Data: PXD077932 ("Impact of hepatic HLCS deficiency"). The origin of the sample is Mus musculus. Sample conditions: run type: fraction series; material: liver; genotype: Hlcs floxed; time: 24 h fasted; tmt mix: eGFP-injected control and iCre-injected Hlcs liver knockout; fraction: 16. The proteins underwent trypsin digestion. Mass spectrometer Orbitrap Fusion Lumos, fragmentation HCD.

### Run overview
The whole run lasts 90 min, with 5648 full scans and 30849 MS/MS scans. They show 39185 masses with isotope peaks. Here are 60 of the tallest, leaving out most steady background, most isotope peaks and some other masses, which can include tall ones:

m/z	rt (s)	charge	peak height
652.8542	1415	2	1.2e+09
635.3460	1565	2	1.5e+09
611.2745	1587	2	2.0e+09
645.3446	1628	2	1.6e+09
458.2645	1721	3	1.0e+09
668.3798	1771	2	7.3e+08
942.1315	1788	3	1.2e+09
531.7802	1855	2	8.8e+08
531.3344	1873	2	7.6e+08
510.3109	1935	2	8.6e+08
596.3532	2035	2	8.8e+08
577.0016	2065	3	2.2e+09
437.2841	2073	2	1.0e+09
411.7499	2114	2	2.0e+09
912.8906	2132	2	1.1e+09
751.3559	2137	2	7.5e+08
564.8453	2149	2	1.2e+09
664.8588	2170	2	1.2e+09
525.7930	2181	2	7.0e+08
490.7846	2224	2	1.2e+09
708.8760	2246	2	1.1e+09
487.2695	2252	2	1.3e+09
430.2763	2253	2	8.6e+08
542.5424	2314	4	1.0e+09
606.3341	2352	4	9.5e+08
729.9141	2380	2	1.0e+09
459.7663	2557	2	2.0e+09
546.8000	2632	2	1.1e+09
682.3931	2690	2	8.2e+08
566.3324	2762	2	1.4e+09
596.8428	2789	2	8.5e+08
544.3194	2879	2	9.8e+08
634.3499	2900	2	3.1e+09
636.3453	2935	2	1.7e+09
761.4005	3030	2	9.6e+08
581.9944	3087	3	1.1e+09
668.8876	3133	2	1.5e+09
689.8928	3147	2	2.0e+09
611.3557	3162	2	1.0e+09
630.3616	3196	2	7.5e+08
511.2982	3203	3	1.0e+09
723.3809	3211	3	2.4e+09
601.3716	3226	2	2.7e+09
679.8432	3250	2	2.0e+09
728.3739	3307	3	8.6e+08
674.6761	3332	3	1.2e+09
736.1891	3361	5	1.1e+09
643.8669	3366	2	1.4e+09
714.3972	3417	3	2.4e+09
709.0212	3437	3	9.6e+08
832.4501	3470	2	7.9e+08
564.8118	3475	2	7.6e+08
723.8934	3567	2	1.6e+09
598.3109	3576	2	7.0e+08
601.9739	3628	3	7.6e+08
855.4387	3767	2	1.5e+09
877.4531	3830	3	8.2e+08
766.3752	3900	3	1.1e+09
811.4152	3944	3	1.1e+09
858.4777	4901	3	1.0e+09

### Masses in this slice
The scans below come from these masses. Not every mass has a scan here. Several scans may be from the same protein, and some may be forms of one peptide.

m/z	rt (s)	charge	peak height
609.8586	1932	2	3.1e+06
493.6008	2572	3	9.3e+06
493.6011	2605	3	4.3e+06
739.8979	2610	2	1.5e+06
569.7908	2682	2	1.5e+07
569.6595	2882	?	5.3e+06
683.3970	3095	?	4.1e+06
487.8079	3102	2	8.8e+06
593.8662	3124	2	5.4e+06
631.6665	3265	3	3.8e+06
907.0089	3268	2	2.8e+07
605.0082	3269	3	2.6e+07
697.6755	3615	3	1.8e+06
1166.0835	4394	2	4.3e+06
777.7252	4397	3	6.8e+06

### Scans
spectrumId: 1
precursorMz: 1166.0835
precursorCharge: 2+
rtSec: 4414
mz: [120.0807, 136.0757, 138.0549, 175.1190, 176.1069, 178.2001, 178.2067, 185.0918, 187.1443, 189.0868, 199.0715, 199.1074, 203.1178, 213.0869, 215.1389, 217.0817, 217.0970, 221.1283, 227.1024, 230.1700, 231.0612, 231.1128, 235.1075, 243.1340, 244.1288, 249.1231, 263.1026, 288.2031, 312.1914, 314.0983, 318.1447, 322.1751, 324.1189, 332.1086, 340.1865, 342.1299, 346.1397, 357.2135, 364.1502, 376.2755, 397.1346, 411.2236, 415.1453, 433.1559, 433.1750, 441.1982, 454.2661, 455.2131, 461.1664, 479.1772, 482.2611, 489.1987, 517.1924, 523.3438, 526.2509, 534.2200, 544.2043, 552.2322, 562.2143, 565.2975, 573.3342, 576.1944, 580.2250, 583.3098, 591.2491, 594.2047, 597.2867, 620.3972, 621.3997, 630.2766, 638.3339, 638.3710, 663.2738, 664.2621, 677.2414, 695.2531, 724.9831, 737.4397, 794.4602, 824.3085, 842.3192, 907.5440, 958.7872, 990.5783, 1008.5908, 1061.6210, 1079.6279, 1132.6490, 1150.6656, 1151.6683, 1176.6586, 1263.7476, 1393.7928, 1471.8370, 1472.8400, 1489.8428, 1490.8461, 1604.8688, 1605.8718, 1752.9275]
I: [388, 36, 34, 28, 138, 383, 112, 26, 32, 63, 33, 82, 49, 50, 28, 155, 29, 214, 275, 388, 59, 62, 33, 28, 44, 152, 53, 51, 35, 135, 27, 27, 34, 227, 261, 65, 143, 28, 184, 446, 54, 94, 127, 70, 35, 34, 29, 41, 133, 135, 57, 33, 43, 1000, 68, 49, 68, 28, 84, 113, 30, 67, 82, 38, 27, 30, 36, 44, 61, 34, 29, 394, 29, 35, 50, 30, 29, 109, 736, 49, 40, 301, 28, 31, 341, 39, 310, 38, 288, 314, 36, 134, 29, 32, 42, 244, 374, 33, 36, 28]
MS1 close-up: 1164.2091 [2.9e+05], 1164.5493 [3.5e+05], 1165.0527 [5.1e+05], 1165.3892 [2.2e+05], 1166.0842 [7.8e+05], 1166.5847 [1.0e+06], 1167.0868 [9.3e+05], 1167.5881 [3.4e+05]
Top hit: FTDDTFDPELAATIGVDFK(+229.16)
How sure: 0.99
From: Ras-related protein Rab-18 (Rab18, P35293)
Peak labels: y1 (376.2755); y2 (523.3438); y3 (638.3710); y4 (737.4397); y5 (794.4602); y6 (907.5440); y7 (1008.5908); y8 (1079.6279); y9 (1150.6656); y10 (1263.7476); y12 (1489.8428); y13 (1604.8688); b2 (249.1231); b3 (364.1502); b4 (479.1772); b5 (580.2250); b7 (842.3192); y7-H2O (990.5783); y8-H2O (1061.6210); y9-H2O (1132.6490); y12-H2O (1471.8370); b2-H2O (231.1128); b3-H2O (346.1397); b4-H2O (461.1664); b5-H2O (562.2143); b7-H2O (824.3085); a2 (221.1283); a5 (552.2322); internal-DP-CO (185.0918); internal-TI-CO (187.1443); internal-TD-CO (189.0868); internal-TD-H2O (199.0715); internal-PE-CO (199.1074); internal-DP (213.0869); internal-TI (215.1389); internal-TD (217.0817); internal-PE (227.1024); internal-DD (231.0612); internal-FD-CO (235.1075); internal-EL (243.1340); internal-AAT (244.1288); internal-FD (263.1026); internal-TDD-H2O (314.0983); internal-PEL-H2O (322.1751); internal-DPE-H2O (324.1189); internal-TDD (332.1086); internal-PEL (340.1865); internal-DPE (342.1299); internal-LAAT (357.2135); internal-PELA (411.2236); internal-TDDT (433.1559); internal-DPEL (455.2131); internal-PELAA (482.2611); internal-FDPE (489.1987); internal-PELAAT (583.3098); F immonium (120.0807); intact tag (230.1700); y9 isotope (1151.6683); y12-H2O isotope (1472.8400); y12 isotope (1490.8461); y13 isotope (1605.8718)

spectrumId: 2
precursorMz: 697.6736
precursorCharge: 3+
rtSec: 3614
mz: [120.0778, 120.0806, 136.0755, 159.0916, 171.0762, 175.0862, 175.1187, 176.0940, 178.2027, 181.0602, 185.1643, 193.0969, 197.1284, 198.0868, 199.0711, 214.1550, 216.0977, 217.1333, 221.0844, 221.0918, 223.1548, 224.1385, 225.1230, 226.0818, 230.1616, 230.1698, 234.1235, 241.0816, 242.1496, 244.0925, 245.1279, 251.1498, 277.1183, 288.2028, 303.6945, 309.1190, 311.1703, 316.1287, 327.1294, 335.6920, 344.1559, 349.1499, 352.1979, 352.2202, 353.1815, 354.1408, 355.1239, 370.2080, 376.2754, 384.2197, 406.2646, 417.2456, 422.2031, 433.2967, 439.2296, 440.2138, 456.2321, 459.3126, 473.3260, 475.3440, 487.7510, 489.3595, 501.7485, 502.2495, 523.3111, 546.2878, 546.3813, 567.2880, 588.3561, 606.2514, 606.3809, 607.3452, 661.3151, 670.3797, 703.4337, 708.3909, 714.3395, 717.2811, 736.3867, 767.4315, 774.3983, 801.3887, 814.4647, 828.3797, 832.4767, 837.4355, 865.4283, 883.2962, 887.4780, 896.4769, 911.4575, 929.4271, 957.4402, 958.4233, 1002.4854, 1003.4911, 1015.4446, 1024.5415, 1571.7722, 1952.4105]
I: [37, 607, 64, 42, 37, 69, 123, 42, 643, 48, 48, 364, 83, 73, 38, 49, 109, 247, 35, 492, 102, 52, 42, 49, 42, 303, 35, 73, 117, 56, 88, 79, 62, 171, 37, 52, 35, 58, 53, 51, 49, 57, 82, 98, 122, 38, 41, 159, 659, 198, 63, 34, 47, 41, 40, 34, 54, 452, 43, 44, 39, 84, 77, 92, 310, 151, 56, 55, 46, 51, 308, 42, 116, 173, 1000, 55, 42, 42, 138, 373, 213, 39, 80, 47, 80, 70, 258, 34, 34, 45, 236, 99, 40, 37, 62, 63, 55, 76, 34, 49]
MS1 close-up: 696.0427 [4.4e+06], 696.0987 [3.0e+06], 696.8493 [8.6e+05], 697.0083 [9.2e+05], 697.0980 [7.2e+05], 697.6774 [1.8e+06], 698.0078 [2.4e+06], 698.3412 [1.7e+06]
Top hit: (+229.16)-M(+15.99)FFEEHLHLDEEIR at M+1
How sure: 0.85
Could also be: anything else (confidence 0.15)
From: Acireductone dioxygenase (Adi1, Q99JT9)
Peak labels: y1 (175.1187); y2 (288.2028); y3 (417.2456); y4 (546.2878); y5 (661.3151); y6 (774.3983); y7 (911.4575); y7^2+ (456.2321); y8 (1024.5415); b5 (929.4271); b3-CH4SO (607.3452); b4-CH4SO (736.3867); b5-CH4SO (865.4283); b6-CH4SO (1002.4854); F immonium (120.0806); intact tag (230.1698); b6-CH4SO isotope (1003.4911)

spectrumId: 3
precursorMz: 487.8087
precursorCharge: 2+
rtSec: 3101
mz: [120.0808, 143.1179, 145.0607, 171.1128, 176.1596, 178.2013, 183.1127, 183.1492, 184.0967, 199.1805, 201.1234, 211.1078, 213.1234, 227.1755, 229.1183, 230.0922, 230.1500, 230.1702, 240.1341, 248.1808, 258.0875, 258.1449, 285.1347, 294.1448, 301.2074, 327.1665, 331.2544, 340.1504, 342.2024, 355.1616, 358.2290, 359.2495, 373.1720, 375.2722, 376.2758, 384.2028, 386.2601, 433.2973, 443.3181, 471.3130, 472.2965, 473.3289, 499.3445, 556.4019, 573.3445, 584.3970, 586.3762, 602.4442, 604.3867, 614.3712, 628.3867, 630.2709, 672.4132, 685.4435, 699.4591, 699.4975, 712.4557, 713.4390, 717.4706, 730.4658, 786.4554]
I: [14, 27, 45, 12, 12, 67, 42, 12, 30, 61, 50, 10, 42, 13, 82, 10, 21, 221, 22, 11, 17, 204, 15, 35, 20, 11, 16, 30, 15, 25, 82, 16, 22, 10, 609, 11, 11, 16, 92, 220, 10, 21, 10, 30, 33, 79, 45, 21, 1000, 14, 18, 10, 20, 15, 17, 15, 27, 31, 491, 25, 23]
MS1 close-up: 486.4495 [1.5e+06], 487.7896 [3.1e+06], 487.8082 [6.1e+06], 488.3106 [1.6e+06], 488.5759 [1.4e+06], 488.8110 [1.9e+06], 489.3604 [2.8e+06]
Top hit: SGIIDLK(+229.16)
How sure: 0.85
Could also be: anything else (confidence 0.15)
From: Cysteine desulfurase (Nfs1, Q9Z1J3)
Peak labels: y1 (376.2758); y3 (604.3867); y4 (717.4706); b2 (145.0607); b3 (258.1449); y1-NH3 (359.2495); y3-H2O (586.3762); y4-H2O (699.4591); b3-H2O (240.1341); a3 (230.1500); internal-GI-CO (143.1179); internal-GI (171.1128); internal-II-CO (199.1805); internal-ID-CO (201.1234); internal-II (227.1755); internal-ID (229.1183); internal-IID (342.2024); intact tag (230.1702)

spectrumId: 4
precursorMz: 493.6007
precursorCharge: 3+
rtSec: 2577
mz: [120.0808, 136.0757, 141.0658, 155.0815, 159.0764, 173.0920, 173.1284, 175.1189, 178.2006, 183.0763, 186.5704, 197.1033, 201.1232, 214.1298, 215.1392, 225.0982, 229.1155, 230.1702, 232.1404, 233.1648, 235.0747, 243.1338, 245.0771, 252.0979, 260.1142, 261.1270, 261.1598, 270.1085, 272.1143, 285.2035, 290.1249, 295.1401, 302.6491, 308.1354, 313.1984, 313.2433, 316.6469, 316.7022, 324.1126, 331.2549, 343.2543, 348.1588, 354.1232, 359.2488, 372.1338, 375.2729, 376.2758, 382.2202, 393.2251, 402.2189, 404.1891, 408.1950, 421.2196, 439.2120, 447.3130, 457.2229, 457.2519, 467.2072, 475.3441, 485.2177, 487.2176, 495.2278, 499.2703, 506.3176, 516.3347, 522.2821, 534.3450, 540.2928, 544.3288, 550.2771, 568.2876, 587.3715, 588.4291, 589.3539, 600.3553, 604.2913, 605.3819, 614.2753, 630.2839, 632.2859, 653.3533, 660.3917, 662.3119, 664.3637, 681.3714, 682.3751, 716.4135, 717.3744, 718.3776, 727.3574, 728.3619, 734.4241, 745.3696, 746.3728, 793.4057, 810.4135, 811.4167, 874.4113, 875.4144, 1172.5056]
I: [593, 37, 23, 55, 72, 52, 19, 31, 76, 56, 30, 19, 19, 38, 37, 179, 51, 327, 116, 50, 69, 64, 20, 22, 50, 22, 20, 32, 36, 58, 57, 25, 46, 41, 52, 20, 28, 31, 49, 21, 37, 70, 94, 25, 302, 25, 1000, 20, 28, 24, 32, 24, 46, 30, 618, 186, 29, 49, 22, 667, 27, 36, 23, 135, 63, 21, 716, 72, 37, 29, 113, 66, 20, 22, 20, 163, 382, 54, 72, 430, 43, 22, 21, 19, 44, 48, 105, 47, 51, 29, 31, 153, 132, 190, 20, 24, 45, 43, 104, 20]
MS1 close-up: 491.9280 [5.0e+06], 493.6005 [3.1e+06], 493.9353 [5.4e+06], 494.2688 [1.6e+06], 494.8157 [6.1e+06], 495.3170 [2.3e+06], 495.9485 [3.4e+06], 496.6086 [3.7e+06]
Top hit: HSM(+15.99)LFIEASAK(+229.16)
How sure: 0.99
From: Ras-related protein Rab-18 (Rab18, P35293)
Peak labels: y1 (376.2758); y2 (447.3130); y3 (534.3450); y4 (605.3819); y5 (734.4241); b2 (225.0982); b3 (372.1338); b3^2+ (186.5704); b4 (485.2177); b5 (632.2859); b5^2+ (316.6469); b6 (745.3696); b7 (874.4113); y1-NH3 (359.2488); y3-H2O (516.3347); y4-H2O (587.3715); y5-H2O (716.4135); b3-CH4SO (308.1354); b3-H2O (354.1232); b4-CH4SO (421.2196); b4-H2O (467.2072); b5-CH4SO (568.2876); b5-H2O (614.2753); b6-CH4SO (681.3714); b6-H2O (727.3574); b7-CH4SO (810.4135); a2 (197.1033); a4 (457.2229); a5 (604.2913); a6 (717.3744); internal-AS-H2O (141.0658); internal-AS (159.0764); internal-IE-CO (215.1392); internal-LF-CO (233.1648); internal-SM(+15.99) (235.0747); internal-IE (243.1338); internal-M(+15.99)L (261.1270); internal-LF (261.1598); internal-SM(+15.99)L (348.1588); internal-M(+15.99)LF (408.1950); internal-SM(+15.99)LF (495.2278); F immonium (120.0808); intact tag (230.1702)

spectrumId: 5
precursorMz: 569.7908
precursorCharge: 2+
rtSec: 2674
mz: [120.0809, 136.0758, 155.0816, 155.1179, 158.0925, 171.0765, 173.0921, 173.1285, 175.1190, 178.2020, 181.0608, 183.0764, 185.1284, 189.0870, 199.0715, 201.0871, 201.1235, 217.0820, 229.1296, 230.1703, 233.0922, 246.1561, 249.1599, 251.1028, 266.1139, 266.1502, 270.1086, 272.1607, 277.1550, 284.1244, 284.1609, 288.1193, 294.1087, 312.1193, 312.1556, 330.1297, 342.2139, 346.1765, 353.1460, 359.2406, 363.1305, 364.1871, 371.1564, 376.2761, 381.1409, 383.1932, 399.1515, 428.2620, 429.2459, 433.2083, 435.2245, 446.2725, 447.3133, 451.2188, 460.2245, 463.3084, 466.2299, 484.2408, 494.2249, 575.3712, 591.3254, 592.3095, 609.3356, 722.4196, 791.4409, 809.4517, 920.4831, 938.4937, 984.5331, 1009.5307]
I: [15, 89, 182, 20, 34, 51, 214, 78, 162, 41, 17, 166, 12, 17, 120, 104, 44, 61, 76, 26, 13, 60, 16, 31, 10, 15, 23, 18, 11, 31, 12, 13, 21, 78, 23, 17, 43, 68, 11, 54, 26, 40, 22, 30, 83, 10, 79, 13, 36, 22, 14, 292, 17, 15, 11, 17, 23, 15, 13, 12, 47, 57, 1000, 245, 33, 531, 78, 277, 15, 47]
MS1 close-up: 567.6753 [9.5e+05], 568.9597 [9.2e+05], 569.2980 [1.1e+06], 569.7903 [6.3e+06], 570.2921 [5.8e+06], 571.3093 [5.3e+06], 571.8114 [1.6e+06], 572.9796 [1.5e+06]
Top hit: EAESIYSLAR
How sure: 0.99
From: Na(+)/H(+) exchange regulatory cofactor NHE-RF3 (Pdzk1, Q9JIL4)
Peak labels: y1 (175.1190); y2 (246.1561); y3 (359.2406); y4 (446.2725); y5 (609.3356); y6 (722.4196); y7 (809.4517); y8 (938.4937); y9 (1009.5307); b2 (201.0871); b3 (330.1297); y1-NH3 (158.0925); y2-NH3 (229.1296); y3-NH3 (342.2139); y4-H2O (428.2620); y4-NH3 (429.2459); y5-H2O (591.3254); y5-NH3 (592.3095); y7-H2O (791.4409); y8-H2O (920.4831); b2-H2O (183.0764); b3-H2O (312.1193); b4-H2O (399.1515); a2 (173.0921); internal-SI-CO (173.1285); internal-LA (185.1284); internal-ES-CO (189.0870); internal-ES-H2O (199.0715); internal-SI (201.1235); internal-ES (217.0820); internal-YS-H2O (233.0922); internal-IY-CO (249.1599); internal-YS (251.1028); internal-AES-H2O (270.1086); internal-SLA (272.1607); internal-IY (277.1550); internal-AES (288.1193); internal-SIY-H2O (346.1765); internal-SIY (364.1871); internal-YSLA (435.2245); internal-SIYS (451.2188); Y immonium (136.0758)

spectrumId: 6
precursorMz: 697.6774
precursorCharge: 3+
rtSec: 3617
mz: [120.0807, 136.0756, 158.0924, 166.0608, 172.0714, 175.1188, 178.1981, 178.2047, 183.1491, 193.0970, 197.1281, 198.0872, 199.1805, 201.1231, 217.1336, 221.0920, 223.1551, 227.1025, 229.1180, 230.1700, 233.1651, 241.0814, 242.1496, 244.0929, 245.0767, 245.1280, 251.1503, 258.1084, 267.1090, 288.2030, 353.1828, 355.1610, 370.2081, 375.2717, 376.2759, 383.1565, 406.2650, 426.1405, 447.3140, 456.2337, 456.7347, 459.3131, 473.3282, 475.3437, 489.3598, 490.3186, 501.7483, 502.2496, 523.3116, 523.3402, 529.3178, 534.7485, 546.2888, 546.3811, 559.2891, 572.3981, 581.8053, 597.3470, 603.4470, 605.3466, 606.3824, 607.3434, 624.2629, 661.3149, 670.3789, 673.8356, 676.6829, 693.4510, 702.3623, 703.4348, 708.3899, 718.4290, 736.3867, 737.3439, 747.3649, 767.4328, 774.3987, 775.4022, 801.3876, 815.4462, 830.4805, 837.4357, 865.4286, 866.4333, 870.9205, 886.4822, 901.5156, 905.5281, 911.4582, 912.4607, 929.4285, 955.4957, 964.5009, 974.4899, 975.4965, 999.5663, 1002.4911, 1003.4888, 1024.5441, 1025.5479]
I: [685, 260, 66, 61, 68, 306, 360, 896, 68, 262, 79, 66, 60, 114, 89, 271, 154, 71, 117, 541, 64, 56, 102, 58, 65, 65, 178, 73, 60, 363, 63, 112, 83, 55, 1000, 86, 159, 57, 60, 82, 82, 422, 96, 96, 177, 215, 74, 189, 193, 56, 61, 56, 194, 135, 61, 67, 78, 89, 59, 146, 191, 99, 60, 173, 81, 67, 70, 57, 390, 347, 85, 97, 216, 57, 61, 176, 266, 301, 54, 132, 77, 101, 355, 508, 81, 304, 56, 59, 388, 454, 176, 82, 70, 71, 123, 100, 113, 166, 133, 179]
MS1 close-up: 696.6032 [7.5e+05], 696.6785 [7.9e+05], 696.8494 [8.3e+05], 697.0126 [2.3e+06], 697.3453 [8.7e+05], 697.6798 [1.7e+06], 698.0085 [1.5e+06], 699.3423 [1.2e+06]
Top hit: (+229.16)-M(+15.99)FFEEHLHLDEEIR at M+1
How sure: 0.99
From: Acireductone dioxygenase (Adi1, Q99JT9)
Peak labels: y1 (175.1188); y2 (288.2030); y4 (546.2888); y5 (661.3149); y6 (774.3987); y7 (911.4582); y7^2+ (456.2337); y8 (1024.5441); b5 (929.4285); y1-NH3 (158.0924); b3-CH4SO (607.3434); b4-CH4SO (736.3867); b5-CH4SO (865.4286); b6-CH4SO (1002.4911); F immonium (120.0807); intact tag (230.1700); y7^2+ isotope (456.7347); y6 isotope (775.4022); b5-CH4SO isotope (866.4333); y7 isotope (912.4607); b6-CH4SO isotope (1003.4888); y8 isotope (1025.5479)

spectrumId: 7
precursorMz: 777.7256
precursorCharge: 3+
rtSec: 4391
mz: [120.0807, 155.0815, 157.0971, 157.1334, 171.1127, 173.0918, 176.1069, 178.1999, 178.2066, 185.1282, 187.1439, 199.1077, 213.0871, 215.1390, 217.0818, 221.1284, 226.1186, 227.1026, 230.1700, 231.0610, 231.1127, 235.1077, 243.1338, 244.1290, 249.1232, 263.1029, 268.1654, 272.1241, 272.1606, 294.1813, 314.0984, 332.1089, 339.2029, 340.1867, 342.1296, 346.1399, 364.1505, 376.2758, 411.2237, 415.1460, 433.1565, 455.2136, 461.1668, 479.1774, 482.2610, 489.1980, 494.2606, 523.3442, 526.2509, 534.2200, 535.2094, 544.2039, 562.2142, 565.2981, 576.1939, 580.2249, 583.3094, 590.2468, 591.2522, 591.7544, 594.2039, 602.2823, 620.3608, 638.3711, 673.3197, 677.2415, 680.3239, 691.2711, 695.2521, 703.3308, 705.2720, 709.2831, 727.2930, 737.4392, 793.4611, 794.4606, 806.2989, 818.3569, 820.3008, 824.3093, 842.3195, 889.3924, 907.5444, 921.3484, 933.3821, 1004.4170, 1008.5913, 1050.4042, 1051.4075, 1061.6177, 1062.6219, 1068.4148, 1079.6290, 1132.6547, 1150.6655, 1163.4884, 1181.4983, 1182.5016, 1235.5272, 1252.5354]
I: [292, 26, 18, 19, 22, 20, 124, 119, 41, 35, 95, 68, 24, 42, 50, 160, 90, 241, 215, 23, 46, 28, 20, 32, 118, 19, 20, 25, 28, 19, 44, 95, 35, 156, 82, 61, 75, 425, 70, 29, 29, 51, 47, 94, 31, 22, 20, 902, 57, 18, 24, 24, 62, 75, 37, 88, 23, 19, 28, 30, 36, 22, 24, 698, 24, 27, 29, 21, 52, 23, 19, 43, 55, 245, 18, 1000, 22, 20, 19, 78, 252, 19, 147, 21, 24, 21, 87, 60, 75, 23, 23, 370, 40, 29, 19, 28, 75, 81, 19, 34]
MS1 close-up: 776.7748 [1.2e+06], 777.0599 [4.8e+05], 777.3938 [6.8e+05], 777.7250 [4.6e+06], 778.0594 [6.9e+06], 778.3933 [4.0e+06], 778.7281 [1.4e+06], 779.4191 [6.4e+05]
The same neutral mass as scan 1, at another charge and at about the same time. The peaks in common include scan 1's y2, y3, y4, y5, y6, y7, y8 and y9.
Top hit: FTDDTFDPELAATIGVDFK(+229.16)
How sure: 0.99
From: Ras-related protein Rab-18 (Rab18, P35293)
Peak labels: y1 (376.2758); y2 (523.3442); y3 (638.3711); y4 (737.4392); y5 (794.4606); y6 (907.5444); y7 (1008.5913); y8 (1079.6290); y9 (1150.6655); b2 (249.1232); b3 (364.1505); b4 (479.1774); b5 (580.2249); b6 (727.2930); b7 (842.3195); b9 (1068.4148); b10 (1181.4983); b11 (1252.5354); y3-H2O (620.3608); y8-H2O (1061.6177); y9-H2O (1132.6547); b2-H2O (231.1127); b3-H2O (346.1399); b4-H2O (461.1668); b5-H2O (562.2142); b6-H2O (709.2831); b7-H2O (824.3093); b9-H2O (1050.4042); b10-H2O (1163.4884); a2 (221.1284); internal-AT-H2O (155.0815); internal-GV (157.0971); internal-LA-CO (157.1334); internal-IG (171.1127); internal-AT (173.0918); internal-LA (185.1282); internal-TI-CO (187.1439); internal-PE-CO (199.1077); internal-DP (213.0871); internal-TI (215.1390); internal-TD (217.0818); internal-AAT-H2O (226.1186); internal-PE (227.1026); internal-DD (231.0610); internal-FD-CO (235.1077); internal-EL (243.1338); internal-AAT (244.1290); internal-FD (263.1029); internal-GVD (272.1241); internal-TIG (272.1606); internal-TDD-H2O (314.0984); internal-TDD (332.1089); internal-PEL (340.1867); internal-DPE (342.1296); internal-PELA (411.2237); internal-TDDT (433.1565); internal-DPEL (455.2136); internal-PELAA (482.2610); internal-FDPE (489.1980); internal-PELAAT (583.3094); F immonium (120.0807); intact tag (230.1700); b9-H2O isotope (1051.4075); y8-H2O isotope (1062.6219); b10 isotope (1182.5016)

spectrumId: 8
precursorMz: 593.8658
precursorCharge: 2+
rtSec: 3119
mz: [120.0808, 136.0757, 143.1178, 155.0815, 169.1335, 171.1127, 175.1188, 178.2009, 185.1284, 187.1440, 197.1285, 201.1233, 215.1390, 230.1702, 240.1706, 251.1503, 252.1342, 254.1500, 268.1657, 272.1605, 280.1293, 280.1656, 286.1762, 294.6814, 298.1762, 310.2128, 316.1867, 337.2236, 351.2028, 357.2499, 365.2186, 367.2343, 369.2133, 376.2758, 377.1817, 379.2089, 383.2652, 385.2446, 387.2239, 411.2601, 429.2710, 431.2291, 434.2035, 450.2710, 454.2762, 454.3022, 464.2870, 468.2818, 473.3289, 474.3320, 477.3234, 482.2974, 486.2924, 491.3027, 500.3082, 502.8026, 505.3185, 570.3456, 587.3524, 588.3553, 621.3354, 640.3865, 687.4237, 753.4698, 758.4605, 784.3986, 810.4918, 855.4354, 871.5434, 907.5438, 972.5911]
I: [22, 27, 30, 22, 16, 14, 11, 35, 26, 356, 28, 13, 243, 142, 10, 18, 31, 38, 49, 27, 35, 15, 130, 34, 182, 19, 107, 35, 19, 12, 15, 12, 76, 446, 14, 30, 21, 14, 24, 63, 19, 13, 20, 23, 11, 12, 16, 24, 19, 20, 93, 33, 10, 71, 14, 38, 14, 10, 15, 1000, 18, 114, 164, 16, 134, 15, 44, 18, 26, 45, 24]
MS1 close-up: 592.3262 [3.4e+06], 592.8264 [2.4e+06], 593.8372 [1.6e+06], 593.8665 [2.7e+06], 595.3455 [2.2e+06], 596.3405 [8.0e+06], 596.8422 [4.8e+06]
Top hit: TITIAVPDK(+229.16)
How sure: 0.99
From: Lysosome-associated membrane glycoprotein 2 (Lamp2, P17047)
Peak labels: y1 (376.2758); y2 (491.3027); y3 (588.3553); y4 (687.4237); y5 (758.4605); y6 (871.5434); y7 (972.5911); b2 (215.1390); b3 (316.1867); b4 (429.2710); b5 (500.3082); y3-H2O (570.3456); b2-H2O (197.1285); b3-H2O (298.1762); b4-H2O (411.2601); b5-H2O (482.2974); a2 (187.1440); internal-AV-CO (143.1178); internal-AV (171.1127); internal-IA (185.1284); internal-AVP (268.1657); internal-TIA (286.1762); internal-TIAV (385.2446); intact tag (230.1702)

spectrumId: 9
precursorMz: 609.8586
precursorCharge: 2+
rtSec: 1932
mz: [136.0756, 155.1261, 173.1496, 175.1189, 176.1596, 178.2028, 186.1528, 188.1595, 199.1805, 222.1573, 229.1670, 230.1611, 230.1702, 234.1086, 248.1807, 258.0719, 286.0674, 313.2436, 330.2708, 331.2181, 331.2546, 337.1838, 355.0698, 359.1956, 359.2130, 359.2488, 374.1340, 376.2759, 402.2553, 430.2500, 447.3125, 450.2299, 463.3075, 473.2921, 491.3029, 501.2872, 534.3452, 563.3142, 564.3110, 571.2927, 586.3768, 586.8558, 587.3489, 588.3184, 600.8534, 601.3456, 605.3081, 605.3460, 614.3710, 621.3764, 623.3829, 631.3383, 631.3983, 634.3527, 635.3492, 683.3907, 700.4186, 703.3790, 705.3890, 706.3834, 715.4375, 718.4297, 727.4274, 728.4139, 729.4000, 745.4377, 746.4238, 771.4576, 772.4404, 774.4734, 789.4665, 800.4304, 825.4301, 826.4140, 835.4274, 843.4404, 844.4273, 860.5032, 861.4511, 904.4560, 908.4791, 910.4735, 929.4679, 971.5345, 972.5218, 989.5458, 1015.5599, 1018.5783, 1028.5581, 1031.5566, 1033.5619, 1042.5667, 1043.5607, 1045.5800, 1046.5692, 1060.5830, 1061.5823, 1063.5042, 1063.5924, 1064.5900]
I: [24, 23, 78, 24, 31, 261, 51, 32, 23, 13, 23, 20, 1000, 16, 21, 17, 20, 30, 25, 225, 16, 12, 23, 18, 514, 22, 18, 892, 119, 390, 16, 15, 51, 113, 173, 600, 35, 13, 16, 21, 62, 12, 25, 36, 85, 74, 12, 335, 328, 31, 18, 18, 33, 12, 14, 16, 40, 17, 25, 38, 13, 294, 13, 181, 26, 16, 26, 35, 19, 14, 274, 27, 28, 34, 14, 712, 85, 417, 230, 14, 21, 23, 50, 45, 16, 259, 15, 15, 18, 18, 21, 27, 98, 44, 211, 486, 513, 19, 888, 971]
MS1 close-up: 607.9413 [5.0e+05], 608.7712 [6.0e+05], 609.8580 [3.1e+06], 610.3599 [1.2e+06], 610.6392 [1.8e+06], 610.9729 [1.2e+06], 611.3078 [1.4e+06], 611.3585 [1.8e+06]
Top hit: (+229.16)-EAALNDK(+229.16)
How sure: 0.99
From: Na(+)/H(+) exchange regulatory cofactor NHE-RF3 (Pdzk1, Q9JIL4)
Peak labels: y1 (376.2759); y2 (491.3029); y3 (605.3460); y4 (718.4297); y5 (789.4665); y6 (860.5032); b1 (359.2130); b2 (430.2500); b3 (501.2872); b4 (614.3710); b5 (728.4139); b6 (843.4404); y1-NH3 (359.2488); y3-NH3 (588.3184); y4-H2O (700.4186); y5-H2O (771.4576); y5-NH3 (772.4404); b6-H2O (825.4301); b6-NH3 (826.4140); a1 (331.2181); a2 (402.2553); a3 (473.2921); a4 (586.3768); p-H2O^2+ (600.8534); p-NH3^2+ (601.3456); intact tag (230.1702)

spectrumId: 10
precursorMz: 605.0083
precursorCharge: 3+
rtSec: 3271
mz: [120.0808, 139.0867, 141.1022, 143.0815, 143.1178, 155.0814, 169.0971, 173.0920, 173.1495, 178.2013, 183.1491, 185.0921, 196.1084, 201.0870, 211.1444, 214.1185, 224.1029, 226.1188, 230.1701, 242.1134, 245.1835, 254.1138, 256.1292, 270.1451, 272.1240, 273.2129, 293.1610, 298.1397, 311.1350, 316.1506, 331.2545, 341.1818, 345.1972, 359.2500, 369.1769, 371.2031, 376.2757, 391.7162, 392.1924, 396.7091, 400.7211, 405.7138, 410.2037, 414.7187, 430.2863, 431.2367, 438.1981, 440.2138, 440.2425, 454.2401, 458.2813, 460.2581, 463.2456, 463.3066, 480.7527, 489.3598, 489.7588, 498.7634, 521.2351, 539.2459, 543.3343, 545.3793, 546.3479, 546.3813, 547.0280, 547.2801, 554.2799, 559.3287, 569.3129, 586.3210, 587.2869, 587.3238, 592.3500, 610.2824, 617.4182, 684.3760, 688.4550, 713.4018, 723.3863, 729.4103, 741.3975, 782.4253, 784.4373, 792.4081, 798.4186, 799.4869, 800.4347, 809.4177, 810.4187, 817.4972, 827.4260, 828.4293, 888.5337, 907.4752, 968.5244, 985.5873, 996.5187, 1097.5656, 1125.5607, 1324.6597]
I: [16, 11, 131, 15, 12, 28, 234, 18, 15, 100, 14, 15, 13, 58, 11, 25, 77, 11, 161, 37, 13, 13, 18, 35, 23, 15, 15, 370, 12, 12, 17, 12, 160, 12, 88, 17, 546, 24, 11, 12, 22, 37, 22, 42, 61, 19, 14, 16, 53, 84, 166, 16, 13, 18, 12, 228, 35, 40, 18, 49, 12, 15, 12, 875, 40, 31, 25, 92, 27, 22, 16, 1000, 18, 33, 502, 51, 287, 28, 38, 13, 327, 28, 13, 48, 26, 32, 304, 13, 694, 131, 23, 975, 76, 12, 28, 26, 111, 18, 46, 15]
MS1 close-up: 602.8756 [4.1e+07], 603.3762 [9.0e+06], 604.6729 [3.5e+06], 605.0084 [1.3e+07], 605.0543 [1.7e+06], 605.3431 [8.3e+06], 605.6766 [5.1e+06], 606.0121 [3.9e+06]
Top hit: (+229.16)-DIEPGSPAEAAGLK(+229.16)
How sure: 0.99
From: Na(+)/H(+) exchange regulatory cofactor NHE-RF3 (Pdzk1, Q9JIL4)
Peak labels: y1 (376.2757); y2 (489.3598); y2^2+ (245.1835); y3 (546.3813); y4 (617.4182); y5 (688.4550); y6 (817.4972); y7 (888.5337); y8 (985.5873); b1 (345.1972); b2 (458.2813); b3 (587.3238); b4 (684.3760); b5 (741.3975); b6 (828.4293); b8 (996.5187); b9 (1125.5607); b12 (1324.6597); y1-NH3 (359.2500); y6-H2O (799.4869); b3-H2O (569.3129); b5-H2O (723.3863); b6-H2O (810.4187); b7-H2O (907.4752); a2 (430.2863); a3 (559.3287); a5 (713.4018); a6 (800.4347); a8 (968.5244); a9 (1097.5656); internal-PA-CO (141.1022); internal-AA (143.0815); internal-PG (155.0814); internal-PA (169.0971); internal-AE-CO (173.0920); internal-SP (185.0921); internal-AE (201.0870); internal-PGS-H2O (224.1029); internal-PGS (242.1134); internal-AEA-H2O (254.1138); internal-SPA (256.1292); internal-AEA (272.1240); internal-PAE (298.1397); internal-PAEA (369.1769); internal-PGSPA (410.2037); internal-PAEAA (440.2138); internal-PGSPAE (539.2459); intact tag (230.1701)

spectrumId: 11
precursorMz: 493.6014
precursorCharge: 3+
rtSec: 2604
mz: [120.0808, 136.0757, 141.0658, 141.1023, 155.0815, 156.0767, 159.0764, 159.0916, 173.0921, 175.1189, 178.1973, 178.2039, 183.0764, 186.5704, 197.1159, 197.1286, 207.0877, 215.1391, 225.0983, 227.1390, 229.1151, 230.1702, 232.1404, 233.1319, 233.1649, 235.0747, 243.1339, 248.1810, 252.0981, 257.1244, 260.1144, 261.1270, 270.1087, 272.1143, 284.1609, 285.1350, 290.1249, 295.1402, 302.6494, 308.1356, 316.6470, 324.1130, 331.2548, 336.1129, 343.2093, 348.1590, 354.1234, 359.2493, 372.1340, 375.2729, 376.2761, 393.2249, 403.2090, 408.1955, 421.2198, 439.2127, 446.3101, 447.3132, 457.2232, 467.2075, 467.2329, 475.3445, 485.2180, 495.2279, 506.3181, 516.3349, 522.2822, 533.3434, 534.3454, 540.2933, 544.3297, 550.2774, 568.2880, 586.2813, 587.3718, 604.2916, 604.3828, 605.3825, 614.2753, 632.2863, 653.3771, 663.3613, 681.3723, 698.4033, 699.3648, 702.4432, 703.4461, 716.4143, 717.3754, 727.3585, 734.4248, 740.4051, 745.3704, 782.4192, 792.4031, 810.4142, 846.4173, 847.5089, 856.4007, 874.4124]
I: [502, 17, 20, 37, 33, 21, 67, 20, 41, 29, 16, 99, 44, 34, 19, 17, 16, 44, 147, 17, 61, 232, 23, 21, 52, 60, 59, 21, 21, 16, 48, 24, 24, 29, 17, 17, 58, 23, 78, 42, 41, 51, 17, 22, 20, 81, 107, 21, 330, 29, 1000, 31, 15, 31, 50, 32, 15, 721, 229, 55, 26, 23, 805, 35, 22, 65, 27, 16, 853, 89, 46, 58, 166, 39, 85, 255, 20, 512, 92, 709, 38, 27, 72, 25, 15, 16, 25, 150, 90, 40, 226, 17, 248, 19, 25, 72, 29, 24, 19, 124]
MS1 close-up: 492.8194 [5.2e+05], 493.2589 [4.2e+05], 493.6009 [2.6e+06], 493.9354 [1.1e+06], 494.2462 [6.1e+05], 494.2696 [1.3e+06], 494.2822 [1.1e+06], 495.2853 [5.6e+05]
Same precursor as scan 4 and at about the same time. Shared peaks include scan 4's b5^2+, b6, b7, y1, y2, y3, y4 and y5.
Top hit: HSM(+15.99)LFIEASAK(+229.16)
How sure: 0.99
From: Ras-related protein Rab-18 (Rab18, P35293)
Peak labels: y1 (376.2761); y2 (447.3132); y3 (534.3454); y4 (605.3825); y5 (734.4248); y6 (847.5089); b2 (225.0983); b3 (372.1340); b3^2+ (186.5704); b4 (485.2180); b5 (632.2863); b5^2+ (316.6470); b6 (745.3704); b7 (874.4124); y1-NH3 (359.2493); y3-H2O (516.3349); y4-H2O (587.3718); y5-H2O (716.4143); b2-H2O (207.0877); b3-CH4SO (308.1356); b3-H2O (354.1234); b4-CH4SO (421.2198); b4-H2O (467.2075); b5-CH4SO (568.2880); b5-H2O (614.2753); b6-CH4SO (681.3723); b6-H2O (727.3585); b7-CH4SO (810.4142); b7-H2O (856.4007); a4 (457.2232); a5 (604.2916); a6 (717.3754); a7 (846.4173); internal-AS-H2O (141.0658); internal-AS (159.0764); internal-IE-CO (215.1391); internal-M(+15.99)L-CO (233.1319); internal-SM(+15.99) (235.0747); internal-IE (243.1339); internal-M(+15.99)L (261.1270); internal-SM(+15.99)L (348.1590); internal-M(+15.99)LF (408.1955); internal-SM(+15.99)LF (495.2279); F immonium (120.0808); intact tag (230.1702)

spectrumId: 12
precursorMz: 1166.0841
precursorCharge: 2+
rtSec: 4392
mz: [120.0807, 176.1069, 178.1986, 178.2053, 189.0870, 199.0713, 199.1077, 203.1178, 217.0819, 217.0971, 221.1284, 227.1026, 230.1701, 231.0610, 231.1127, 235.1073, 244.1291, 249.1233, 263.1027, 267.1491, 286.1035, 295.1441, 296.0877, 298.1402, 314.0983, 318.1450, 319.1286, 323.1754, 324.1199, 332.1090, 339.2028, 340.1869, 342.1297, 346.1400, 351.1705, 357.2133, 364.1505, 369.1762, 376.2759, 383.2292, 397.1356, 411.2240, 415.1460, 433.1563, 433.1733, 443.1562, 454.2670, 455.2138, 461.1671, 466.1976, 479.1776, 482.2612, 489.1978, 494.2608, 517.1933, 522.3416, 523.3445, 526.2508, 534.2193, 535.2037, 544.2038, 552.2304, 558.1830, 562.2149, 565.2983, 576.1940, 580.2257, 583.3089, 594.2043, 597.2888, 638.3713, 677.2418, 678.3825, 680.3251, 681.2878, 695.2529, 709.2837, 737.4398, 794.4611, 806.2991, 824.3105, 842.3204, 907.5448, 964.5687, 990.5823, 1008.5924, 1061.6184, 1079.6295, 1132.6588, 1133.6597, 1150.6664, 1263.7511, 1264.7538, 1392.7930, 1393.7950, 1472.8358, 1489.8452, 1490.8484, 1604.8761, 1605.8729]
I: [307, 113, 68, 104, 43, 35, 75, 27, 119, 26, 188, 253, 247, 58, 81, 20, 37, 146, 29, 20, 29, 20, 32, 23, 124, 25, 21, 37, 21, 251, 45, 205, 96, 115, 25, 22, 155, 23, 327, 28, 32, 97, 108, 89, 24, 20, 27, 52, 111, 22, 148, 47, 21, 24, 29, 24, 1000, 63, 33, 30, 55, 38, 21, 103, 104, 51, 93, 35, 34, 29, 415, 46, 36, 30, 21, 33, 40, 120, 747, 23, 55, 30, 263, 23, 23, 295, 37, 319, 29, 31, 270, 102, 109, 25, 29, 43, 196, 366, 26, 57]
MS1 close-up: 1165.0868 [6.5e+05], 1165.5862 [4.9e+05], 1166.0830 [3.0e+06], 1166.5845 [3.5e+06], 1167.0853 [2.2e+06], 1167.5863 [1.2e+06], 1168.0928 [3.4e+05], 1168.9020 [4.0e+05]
Same precursor as scan 1 and at about the same time. The peaks in common include that scan's y5, y6, y7, y8, y9, y10, y12 and y13.
Top hit: FTDDTFDPELAATIGVDFK(+229.16)
How sure: 0.99
From: Ras-related protein Rab-18 (Rab18, P35293)
Peak labels: y1 (376.2759); y2 (523.3445); y3 (638.3713); y4 (737.4398); y5 (794.4611); y6 (907.5448); y7 (1008.5924); y8 (1079.6295); y9 (1150.6664); y10 (1263.7511); y11 (1392.7930); y12 (1489.8452); y13 (1604.8761); b2 (249.1233); b3 (364.1505); b4 (479.1776); b5 (580.2257); b7 (842.3204); y7-H2O (990.5823); y8-H2O (1061.6184); y9-H2O (1132.6588); b2-H2O (231.1127); b3-H2O (346.1400); b4-H2O (461.1671); b5-H2O (562.2149); b6-H2O (709.2837); b7-H2O (824.3105); a2 (221.1284); a5 (552.2304); internal-TD-CO (189.0870); internal-TD-H2O (199.0713); internal-PE-CO (199.1077); internal-TD (217.0819); internal-PE (227.1026); internal-DD (231.0610); internal-FD-CO (235.1073); internal-AAT (244.1291); internal-FD (263.1027); internal-TDD-H2O (314.0983); internal-DPE-H2O (324.1199); internal-TDD (332.1090); internal-PEL (340.1869); internal-DPE (342.1297); internal-LAAT (357.2133); internal-PELA (411.2240); internal-TDDT (433.1563); internal-DPEL (455.2138); internal-PELAA (482.2612); internal-FDPE (489.1978); internal-PELAAT (583.3089); F immonium (120.0807); intact tag (230.1701); y9-H2O isotope (1133.6597); y10 isotope (1264.7538); y11 isotope (1393.7950)

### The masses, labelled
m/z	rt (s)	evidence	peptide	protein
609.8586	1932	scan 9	(+229.16)-EAALNDK(+229.16)	Pdzk1
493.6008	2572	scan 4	HSM(+15.99)LFIEASAK(+229.16)	Rab18
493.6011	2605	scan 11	HSM(+15.99)LFIEASAK(+229.16)	Rab18
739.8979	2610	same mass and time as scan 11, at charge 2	HSM(+15.99)LFIEASAK(+229.16)	Rab18
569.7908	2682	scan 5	EAESIYSLAR	Pdzk1
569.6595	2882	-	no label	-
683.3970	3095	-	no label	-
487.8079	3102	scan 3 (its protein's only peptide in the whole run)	SGIIDLK(+229.16)	Nfs1 (rests on one peptide)
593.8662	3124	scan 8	TITIAVPDK(+229.16)	Lamp2
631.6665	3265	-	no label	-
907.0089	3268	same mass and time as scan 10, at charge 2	(+229.16)-DIEPGSPAEAAGLK(+229.16)	Pdzk1
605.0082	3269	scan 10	(+229.16)-DIEPGSPAEAAGLK(+229.16)	Pdzk1
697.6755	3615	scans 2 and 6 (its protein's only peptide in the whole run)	(+229.16)-M(+15.99)FFEEHLHLDEEIR at M+1	Adi1 (rests on one peptide)
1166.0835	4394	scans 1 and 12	FTDDTFDPELAATIGVDFK(+229.16)	Rab18
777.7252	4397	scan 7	FTDDTFDPELAATIGVDFK(+229.16)	Rab18

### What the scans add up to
- Scans 1, 4, 7, 11 and 12: 2 peptides of Ras-related protein Rab-18 (Rab18, P35293). These scans cover residues 28-46 and 143-153 of its 206 residues.
- Scans 5, 9 and 10: 3 peptides of Na(+)/H(+) exchange regulatory cofactor NHE-RF3 (Pdzk1, Q9JIL4). These scans cover residues 111-117, 270-283 and 323-332 of its 519 residues.